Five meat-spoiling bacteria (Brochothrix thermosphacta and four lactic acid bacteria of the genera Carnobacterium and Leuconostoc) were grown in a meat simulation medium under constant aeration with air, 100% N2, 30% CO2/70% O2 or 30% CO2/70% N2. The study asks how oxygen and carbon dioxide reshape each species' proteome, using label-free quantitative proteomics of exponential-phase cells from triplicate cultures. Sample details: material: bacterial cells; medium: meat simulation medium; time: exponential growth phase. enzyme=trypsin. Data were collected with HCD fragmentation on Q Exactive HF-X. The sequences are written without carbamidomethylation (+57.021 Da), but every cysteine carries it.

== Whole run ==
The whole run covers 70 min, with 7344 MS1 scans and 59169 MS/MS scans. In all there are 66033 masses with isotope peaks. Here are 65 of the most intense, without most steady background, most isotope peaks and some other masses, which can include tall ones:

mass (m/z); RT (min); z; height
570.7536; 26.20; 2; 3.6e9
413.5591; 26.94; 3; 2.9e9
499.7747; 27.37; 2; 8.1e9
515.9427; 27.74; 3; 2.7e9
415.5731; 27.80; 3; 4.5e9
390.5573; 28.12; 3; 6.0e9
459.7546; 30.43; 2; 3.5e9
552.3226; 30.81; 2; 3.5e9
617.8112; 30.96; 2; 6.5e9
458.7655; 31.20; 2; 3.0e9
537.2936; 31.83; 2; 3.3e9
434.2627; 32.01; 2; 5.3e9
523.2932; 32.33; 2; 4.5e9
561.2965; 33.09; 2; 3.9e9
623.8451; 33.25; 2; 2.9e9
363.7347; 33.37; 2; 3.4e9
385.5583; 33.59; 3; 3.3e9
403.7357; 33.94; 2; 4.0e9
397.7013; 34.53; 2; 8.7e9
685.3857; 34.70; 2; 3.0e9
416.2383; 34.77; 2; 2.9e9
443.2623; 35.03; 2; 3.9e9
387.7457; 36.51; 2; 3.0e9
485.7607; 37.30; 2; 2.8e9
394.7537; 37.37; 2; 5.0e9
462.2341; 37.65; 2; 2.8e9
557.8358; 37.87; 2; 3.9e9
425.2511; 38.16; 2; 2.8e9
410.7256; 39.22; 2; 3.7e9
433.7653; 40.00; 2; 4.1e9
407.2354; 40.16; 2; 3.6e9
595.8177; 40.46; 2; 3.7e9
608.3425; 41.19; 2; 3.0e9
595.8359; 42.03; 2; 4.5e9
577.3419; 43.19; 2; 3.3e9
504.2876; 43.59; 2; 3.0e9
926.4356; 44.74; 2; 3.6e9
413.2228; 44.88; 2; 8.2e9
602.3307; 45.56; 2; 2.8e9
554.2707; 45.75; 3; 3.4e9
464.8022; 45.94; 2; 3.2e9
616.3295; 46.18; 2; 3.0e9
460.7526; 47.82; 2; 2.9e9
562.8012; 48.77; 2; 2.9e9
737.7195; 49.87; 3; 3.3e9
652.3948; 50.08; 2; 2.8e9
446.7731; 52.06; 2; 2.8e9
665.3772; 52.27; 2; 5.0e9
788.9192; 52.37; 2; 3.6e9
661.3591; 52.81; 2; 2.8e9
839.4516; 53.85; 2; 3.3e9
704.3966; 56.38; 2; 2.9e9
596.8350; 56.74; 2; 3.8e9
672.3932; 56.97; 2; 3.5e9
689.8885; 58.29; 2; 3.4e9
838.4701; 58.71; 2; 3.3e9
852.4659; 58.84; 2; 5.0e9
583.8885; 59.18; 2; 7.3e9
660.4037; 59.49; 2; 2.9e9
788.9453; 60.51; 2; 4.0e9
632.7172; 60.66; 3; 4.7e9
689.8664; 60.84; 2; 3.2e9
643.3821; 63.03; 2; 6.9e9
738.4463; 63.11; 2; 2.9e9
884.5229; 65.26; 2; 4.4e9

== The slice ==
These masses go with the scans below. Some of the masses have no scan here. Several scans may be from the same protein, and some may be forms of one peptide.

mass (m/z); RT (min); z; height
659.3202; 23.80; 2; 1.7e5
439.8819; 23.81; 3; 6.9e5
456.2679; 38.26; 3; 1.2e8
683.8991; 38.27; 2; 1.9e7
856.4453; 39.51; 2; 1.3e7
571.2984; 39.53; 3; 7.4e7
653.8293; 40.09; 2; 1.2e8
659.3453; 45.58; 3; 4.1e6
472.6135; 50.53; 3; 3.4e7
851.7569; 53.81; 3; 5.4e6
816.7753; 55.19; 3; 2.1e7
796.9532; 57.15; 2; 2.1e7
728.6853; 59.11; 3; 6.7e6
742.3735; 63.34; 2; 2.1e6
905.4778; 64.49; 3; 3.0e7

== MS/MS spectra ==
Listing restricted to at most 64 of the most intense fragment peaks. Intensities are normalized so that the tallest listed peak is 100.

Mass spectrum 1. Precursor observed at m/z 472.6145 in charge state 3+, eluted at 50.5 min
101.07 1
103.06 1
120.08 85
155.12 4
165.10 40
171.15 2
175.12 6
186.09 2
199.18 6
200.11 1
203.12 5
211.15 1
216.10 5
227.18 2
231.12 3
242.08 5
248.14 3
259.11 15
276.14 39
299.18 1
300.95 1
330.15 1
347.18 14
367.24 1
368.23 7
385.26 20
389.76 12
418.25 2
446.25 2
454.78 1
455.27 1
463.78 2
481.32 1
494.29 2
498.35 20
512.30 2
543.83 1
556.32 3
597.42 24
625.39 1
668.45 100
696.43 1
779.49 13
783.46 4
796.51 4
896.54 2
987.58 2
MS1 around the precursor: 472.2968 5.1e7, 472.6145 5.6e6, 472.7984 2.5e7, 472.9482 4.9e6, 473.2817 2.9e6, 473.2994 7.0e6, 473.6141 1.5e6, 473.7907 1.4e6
Possible peptides: unassigned

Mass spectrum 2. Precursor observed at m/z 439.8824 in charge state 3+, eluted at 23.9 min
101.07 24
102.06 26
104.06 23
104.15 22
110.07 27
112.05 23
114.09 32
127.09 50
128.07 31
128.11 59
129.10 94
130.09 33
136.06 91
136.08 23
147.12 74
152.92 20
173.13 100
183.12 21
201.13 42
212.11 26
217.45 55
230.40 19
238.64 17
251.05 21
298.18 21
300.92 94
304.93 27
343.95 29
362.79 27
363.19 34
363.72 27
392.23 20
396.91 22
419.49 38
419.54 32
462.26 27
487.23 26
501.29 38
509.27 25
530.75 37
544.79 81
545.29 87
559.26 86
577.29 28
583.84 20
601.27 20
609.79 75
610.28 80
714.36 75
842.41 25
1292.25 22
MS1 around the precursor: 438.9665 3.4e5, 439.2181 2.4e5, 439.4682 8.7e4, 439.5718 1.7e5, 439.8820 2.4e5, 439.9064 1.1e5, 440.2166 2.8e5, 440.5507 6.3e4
Possible peptides:
#1 VTGSMQHDVSEK [99%]
Fragment assignments:
173.13,a2
129.10,y1-H2O
559.26,y10^2
610.28,y11^2 iso1
609.79,y11^2
714.36,y6
147.12,y1
201.13,b2
530.75,y9^2
363.19,y3
130.09,y1-NH3
577.29,y5
462.26,y4
110.07,imm H
487.23,y8^2
102.06,imm E
842.41,y7
101.07,imm Q
104.06,imm M
183.12,b2-H2O
601.27,y11-NH3^2

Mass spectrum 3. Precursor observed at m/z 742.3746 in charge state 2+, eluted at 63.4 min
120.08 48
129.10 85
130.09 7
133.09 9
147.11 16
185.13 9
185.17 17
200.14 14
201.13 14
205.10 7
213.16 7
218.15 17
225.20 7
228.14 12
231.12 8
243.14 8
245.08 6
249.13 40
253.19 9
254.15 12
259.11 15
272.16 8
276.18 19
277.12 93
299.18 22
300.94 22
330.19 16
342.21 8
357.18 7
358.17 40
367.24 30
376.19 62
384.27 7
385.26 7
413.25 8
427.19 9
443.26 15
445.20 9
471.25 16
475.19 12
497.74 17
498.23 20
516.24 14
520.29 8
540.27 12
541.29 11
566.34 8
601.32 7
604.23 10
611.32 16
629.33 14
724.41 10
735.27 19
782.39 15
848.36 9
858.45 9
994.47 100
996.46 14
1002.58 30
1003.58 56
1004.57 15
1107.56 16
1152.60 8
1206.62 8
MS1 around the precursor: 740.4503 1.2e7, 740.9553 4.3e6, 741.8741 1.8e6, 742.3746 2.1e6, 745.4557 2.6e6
Possible peptides:
#1 EFVIPDFDEMIK with an M+1 precursor [99%]
Fragment assignments:
994.47,y8
277.12,b2
129.10,y1-H2O
376.19,b3
120.08,imm F
249.13,a2
735.27,internal-PDFDEM
497.74,y8^2
185.17,internal-VI-CO
147.11,y1
1107.56,y9
259.11,b2-H2O
782.39,y6
475.19,internal-PDFD
604.23,internal-PDFDE
520.29,y4
1206.62,y10
130.09,y1-NH3
213.16,internal-VI
245.08,internal-DE

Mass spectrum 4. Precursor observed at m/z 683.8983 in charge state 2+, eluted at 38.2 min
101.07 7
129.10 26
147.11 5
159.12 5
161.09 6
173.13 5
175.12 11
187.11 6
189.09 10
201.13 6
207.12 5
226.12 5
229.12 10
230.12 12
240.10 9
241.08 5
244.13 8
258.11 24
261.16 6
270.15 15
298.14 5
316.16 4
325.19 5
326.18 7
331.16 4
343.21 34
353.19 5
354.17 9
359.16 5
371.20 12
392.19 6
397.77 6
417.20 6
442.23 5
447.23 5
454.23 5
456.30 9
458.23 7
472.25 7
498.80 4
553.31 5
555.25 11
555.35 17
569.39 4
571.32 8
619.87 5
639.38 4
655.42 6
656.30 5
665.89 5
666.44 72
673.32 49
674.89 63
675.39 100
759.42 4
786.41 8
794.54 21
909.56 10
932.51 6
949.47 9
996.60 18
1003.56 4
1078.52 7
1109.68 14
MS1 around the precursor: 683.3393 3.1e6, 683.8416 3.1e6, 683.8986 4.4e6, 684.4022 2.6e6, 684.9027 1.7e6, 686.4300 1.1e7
Possible peptides:
#1 QELSDKPLLPAR [99%]
Fragment assignments:
675.39,precursor-NH3^2
666.44,y6
674.89,precursor-H2O^2
343.21,y3
258.11,b2
794.54,y7
996.60,y9
555.35,y10^2
1109.68,y10
371.20,b3
230.12,a2
175.12,y1
555.25,b5-H2O
909.56,y8
354.17,b3-NH3
240.10,b2-H2O
456.30,y4
244.13,internal-DK
458.23,b4
101.07,a1
201.13,internal-LS
397.77,y7^2
298.14,internal-LSD-H2O
353.19,b3-H2O
173.13,internal-LS-CO
241.08,b2-NH3
619.87,y11^2
498.80,y9^2
316.16,internal-LSD
569.39,y5
331.16,internal-SDK
Likely also present: TSVEYIPEADNK/2 at m/z 683.34, with y1 147.11, b2 189.09, y2 261.16, b4 417.20, y4 447.23, y6 673.32, y7 786.41, y8 949.47, y9 1078.52

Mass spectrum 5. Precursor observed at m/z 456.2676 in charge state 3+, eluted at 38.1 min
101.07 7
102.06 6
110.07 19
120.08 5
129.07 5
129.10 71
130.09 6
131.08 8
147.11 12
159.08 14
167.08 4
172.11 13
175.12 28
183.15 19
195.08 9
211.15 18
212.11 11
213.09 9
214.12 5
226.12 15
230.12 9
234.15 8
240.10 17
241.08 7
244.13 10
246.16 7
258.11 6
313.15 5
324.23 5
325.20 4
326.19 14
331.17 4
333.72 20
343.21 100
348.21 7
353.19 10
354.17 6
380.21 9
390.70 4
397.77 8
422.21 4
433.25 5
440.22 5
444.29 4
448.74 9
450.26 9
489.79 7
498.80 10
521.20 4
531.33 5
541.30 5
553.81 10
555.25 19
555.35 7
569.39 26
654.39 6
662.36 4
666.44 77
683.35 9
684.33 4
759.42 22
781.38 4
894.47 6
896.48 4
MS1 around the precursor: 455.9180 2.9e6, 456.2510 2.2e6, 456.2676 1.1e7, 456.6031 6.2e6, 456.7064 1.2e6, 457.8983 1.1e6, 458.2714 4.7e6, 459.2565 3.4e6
Same neutral mass as scan 4, in a different charge state and at about the same time. Recurring here: that scan's b2, y1, y3, y5, y6, y7^2, y9^2 and y10^2.
Possible peptides:
#1 QELSDKPLLPAR [99%]
Fragment assignments:
343.21,y3
666.44,y6
175.12,y1
569.39,y5
333.72,y6^2
183.15,internal-PL-CO
555.25,b5-H2O
211.15,internal-PL
240.10,b2-H2O
326.19,y3-NH3
172.11,y3^2
244.13,internal-DK
498.80,y9^2
353.19,b3-H2O
450.26,precursor-H2O^3
683.35,b6-H2O
230.12,a2
397.77,y7^2
555.35,y10^2
101.07,a1
246.16,y2
489.79,y9-H2O^2
241.08,b2-NH3
258.11,b2
894.47,b8-NH3
102.06,imm E
354.17,b3-NH3
313.15,internal-SDK-H2O
324.23,internal-PLL
440.22,b4-H2O
331.17,internal-SDK
390.70,b7-H2O^2
684.33,b6-NH3
781.38,b7-NH3

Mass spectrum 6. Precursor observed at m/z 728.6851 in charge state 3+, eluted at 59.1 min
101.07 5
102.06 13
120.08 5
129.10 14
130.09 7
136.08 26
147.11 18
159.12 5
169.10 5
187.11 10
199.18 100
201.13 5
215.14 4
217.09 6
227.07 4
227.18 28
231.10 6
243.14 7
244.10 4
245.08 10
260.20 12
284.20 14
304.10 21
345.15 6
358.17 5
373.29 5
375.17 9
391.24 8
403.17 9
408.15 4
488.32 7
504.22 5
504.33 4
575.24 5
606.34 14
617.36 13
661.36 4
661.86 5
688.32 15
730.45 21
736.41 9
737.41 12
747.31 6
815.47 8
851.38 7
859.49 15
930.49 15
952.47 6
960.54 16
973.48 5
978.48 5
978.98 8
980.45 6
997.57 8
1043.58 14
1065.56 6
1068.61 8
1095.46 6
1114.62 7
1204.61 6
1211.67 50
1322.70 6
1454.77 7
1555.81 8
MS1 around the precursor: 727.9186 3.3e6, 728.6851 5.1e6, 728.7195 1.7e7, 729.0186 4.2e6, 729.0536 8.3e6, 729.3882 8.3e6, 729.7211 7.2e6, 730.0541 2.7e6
Possible peptides:
#1 SKDEDLYEDETEIEDLLK [99%]
Fragment assignments:
136.08,imm Y
730.45,y6
147.11,y1
960.54,y8
688.32,b6
859.49,y7
129.10,y1-H2O
617.36,y5
102.06,imm E
260.20,y2
130.09,y1-NH3
488.32,y4
1204.61,y10
1095.46,b9
575.24,b5
373.29,y3
358.17,internal-EDL
408.15,internal-YED

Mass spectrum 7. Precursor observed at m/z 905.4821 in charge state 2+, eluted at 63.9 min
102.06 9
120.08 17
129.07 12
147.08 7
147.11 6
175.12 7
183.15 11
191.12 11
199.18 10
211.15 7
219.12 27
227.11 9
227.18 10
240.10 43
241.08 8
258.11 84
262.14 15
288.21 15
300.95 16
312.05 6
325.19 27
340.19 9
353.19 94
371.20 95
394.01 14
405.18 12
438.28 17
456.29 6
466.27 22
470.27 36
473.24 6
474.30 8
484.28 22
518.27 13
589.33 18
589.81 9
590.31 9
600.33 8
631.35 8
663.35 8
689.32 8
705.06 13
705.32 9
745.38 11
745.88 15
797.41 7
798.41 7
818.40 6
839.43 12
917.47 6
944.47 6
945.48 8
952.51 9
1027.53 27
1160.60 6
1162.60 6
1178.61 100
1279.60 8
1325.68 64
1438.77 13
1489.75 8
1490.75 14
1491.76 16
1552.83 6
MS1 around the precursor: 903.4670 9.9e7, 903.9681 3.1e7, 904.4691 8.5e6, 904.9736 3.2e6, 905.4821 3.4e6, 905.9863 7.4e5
Possible peptides: unassigned

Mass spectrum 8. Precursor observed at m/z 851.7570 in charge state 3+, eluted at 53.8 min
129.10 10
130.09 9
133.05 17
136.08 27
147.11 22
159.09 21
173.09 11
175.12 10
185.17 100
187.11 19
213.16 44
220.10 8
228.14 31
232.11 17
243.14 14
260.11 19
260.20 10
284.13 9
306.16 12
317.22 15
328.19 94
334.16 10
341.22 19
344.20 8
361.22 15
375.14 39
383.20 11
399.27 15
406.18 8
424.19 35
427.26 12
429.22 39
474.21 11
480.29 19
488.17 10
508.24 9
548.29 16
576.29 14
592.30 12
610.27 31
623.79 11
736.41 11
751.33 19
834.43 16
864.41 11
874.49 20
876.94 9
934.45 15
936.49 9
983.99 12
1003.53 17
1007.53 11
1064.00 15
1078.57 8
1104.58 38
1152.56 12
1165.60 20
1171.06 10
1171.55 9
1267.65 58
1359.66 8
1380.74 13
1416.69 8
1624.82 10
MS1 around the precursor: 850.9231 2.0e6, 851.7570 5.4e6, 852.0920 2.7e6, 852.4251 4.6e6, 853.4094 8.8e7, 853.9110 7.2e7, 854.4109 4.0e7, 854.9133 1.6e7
Possible peptides:
#1 VIDVCVDGADEIYTESGHIYGIK [99%]
Fragment assignments:
185.17,a2
328.19,b3
1267.65,y11
213.16,b2
375.14,internal-DVC
1104.58,y10
136.08,imm Y
147.11,y1
874.49,y8
260.11,internal-VC
480.29,y4
1003.53,y9
232.11,internal-VC-CO
133.05,imm C(cam)
399.27,a4
934.45,y17^2
1064.00,y19^2
317.22,y3
243.14,internal-EI
1380.74,y12
983.99,y18^2
427.26,b4
474.21,internal-DVCV
129.10,y1-H2O
1624.82,y14
1171.06,y21^2
260.20,y2
130.09,y1-NH3
876.94,y16^2

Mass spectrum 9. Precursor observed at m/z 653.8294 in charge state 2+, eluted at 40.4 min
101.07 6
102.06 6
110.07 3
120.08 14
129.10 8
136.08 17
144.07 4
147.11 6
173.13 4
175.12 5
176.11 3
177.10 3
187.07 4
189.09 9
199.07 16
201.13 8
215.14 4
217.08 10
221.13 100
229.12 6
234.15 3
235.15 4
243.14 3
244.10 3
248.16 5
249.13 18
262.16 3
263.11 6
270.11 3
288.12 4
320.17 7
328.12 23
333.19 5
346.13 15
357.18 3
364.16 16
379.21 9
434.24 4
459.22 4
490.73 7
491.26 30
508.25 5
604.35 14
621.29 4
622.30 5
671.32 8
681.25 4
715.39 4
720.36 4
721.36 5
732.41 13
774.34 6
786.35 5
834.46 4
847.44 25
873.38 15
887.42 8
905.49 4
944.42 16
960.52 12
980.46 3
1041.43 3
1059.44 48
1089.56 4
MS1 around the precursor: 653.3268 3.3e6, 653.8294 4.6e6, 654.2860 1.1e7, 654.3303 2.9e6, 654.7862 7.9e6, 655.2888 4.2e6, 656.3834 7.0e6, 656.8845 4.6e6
Possible peptides:
#1 DTELDQLGTASR with an M+1 precursor [90%]
Fragment assignments:
491.26,y5
847.44,y8
328.12,b3-H2O
199.07,b2-H2O
346.13,b3
604.35,y6
732.41,y7
960.52,y9
217.08,b2
189.09,a2
102.06,imm E
101.07,imm Q
333.19,y3
175.12,y1
1089.56,y10
434.24,y4
715.39,y7-NH3
459.22,b4
262.16,y2
357.18,internal-LDQ
Likely also present: TFDASDYEMTK/2 at m/z 654.29, with y1 147.11, y2 248.16, b2 249.13, b3 364.16, y3 379.21, y4 508.25, y5 671.32, y6 786.35, y7 873.38, y8 944.42, y9 1059.44

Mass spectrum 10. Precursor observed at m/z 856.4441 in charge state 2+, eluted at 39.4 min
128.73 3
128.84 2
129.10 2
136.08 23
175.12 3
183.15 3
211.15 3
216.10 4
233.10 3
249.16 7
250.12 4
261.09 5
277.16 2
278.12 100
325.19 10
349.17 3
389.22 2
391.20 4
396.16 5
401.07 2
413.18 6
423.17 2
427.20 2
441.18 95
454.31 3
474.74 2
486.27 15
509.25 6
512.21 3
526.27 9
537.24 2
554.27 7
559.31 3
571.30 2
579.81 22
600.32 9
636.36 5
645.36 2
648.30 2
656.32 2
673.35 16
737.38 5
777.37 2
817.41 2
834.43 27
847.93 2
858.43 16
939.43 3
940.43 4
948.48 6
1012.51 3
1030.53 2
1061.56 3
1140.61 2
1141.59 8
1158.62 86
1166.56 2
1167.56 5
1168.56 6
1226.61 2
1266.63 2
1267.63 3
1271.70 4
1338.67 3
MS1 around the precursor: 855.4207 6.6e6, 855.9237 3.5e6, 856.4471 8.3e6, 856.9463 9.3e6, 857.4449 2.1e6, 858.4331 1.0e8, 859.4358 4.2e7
Possible peptides:
#1 YNYIPLNPHNPNQK [99%]
Fragment assignments:
278.12,b2
441.18,b3
1158.62,y10
834.43,y7
136.08,imm Y
579.81,y10^2
673.35,internal-PLNPHN
486.27,y4
325.19,internal-PLN
600.32,y5
526.27,a4
1141.59,y10-NH3
249.16,internal-YI-CO
554.27,b4
948.48,y8
737.38,y6
261.09,b2-NH3
636.36,y11^2
250.12,a2
1271.70,y11
391.20,internal-NYI
1061.56,y9
211.15,internal-IP
183.15,internal-IP-CO
559.31,internal-PLNPH
349.17,internal-NPH
389.22,y3
537.24,b4-NH3
571.30,y10-NH3^2
817.41,y7-NH3
847.93,precursor-NH3^2
1226.61,b10
423.17,b3-H2O
474.74,y8^2
277.16,internal-YI
129.10,y1-H2O

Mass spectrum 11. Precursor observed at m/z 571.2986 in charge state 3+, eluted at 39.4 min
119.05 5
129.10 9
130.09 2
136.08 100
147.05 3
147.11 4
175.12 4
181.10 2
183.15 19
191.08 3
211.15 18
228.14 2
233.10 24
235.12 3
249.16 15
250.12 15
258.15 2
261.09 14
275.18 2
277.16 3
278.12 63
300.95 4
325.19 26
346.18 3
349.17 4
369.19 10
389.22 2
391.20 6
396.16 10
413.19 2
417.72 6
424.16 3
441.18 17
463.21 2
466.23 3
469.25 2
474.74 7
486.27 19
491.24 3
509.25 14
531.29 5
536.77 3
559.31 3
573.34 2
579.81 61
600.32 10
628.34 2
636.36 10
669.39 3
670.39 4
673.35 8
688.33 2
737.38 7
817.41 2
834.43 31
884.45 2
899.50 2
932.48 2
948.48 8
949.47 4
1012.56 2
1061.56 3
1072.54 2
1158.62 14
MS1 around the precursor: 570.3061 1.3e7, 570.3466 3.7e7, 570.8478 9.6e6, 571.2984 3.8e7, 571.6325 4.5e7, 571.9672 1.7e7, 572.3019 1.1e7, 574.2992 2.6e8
Same neutral mass as scan 10, in a different charge state and at about the same time. The peaks in common include that scan's y6, y7, y8, y8^2, y9, y10, y10^2 and y11^2.
Possible peptides:
#1 YNYIPLNPHNPNQK [99%]
Fragment assignments:
136.08,imm Y
278.12,b2
579.81,y10^2
834.43,y7
325.19,internal-PLN
183.15,internal-IP-CO
486.27,y4
211.15,internal-IP
441.18,b3
249.16,internal-YI-CO
250.12,a2
261.09,b2-NH3
1158.62,y10
369.19,y6^2
636.36,y11^2
600.32,y5
129.10,y1-H2O
948.48,y8
673.35,internal-PLNPHN
737.38,y6
474.74,y8^2
417.72,y7^2
391.20,internal-NYI
531.29,y9^2
147.11,y1
349.17,internal-NPH
559.31,internal-PLNPH
277.16,internal-YI
1061.56,y9
235.12,internal-PH
466.23,y8-NH3^2
424.16,b3-NH3
817.41,y7-NH3
258.15,y2-NH3
463.21,internal-NPHN
130.09,y1-NH3
469.25,y4-NH3
688.33,internal-PHNPNQ
389.22,y3
275.18,y2
413.19,a3
228.14,internal-LN

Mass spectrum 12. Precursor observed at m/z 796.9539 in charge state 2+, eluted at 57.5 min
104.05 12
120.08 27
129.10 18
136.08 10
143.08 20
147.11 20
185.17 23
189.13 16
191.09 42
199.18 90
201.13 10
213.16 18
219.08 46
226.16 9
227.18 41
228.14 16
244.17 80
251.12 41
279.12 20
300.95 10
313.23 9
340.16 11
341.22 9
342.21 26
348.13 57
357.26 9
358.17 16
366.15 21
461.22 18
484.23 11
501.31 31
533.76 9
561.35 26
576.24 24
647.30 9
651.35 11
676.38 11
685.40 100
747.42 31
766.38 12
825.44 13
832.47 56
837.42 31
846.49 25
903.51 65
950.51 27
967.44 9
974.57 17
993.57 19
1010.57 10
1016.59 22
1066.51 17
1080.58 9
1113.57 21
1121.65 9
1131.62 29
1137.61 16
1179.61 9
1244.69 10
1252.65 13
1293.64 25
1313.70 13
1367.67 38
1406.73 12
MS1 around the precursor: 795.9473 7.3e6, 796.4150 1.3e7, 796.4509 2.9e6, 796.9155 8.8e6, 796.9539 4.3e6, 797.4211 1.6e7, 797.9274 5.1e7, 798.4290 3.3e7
Possible peptides:
#1 LVEEFSNTLTLGLR with an M+1 precursor [35%]
Fragment assignments:
120.08,imm F
342.21,b3
185.17,a2
213.16,b2
974.57,y9
1121.65,y10

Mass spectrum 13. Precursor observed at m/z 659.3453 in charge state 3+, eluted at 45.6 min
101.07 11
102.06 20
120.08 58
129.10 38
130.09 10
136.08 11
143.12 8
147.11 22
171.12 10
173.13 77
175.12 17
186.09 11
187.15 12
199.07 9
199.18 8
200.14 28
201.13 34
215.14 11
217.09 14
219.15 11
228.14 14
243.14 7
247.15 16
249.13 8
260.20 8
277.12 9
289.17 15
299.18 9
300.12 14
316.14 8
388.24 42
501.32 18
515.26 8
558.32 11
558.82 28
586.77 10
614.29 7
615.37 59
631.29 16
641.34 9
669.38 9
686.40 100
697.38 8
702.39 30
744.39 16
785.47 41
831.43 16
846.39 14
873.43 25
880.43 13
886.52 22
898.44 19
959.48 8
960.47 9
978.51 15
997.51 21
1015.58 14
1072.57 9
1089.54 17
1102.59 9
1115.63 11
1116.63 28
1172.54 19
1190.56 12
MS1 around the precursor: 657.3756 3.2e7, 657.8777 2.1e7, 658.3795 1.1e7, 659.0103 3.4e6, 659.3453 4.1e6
Possible peptides:
#1 KMENQLESETVANIVNR with an M+1 precursor [99%]
Fragment assignments:
686.40,y6
615.37,y5
388.24,y3
785.47,y7
873.43,b7
886.52,y8
102.06,imm E
1172.54,b10-H2O
501.32,y4
175.12,y1
744.39,b6
631.29,b5
289.17,y2
1015.58,y9
1190.56,b10
101.07,imm Q
586.77,b10-H2O^2
960.47,b8
1102.59,y10
669.38,y6-NH3
299.18,internal-ANI

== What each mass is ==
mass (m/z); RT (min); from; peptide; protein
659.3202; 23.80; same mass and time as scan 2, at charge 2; VTGSMQHDVSEK; Lipoprotein (A0A1D2L5A6)
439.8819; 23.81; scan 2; VTGSMQHDVSEK; Lipoprotein (A0A1D2L5A6)
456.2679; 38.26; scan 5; QELSDKPLLPAR; qoxA
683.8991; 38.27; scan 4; QELSDKPLLPAR; qoxA
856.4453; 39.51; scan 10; YNYIPLNPHNPNQK; qoxA
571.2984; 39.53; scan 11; YNYIPLNPHNPNQK; qoxA
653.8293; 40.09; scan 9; DTELDQLGTASR with an M+1 precursor; groL
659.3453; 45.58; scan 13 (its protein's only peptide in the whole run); KMENQLESETVANIVNR with an M+1 precursor; Rrf2 family transcriptional regulator (A0A1D2LF47) (rests on one peptide)
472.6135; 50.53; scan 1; no label; -
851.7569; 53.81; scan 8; VIDVCVDGADEIYTESGHIYGIK; rpiA
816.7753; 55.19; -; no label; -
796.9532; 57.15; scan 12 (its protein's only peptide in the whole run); LVEEFSNTLTLGLR with an M+1 precursor (only a guess); atpB, if the peptide is right (rests on one peptide)
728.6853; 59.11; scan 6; SKDEDLYEDETEIEDLLK; ABC transporter permease (A0A1D2LV05)
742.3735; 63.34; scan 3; EFVIPDFDEMIK with an M+1 precursor; Lipoprotein (A0A1D2L5A6)
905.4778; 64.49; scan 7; no label; -

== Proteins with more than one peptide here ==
- Scans 2 and 3: 2 peptides of Lipoprotein (CNY62_07425, A0A1D2L5A6). These scans cover residues 75-86 and 221-232 of its 388 residues.
- Scans 4, 5, 10 and 11: 2 peptides of Quinol oxidase subunit 2 (qoxA, A0A1D2L6J8). These scans cover residues 285-310 of its 336 residues.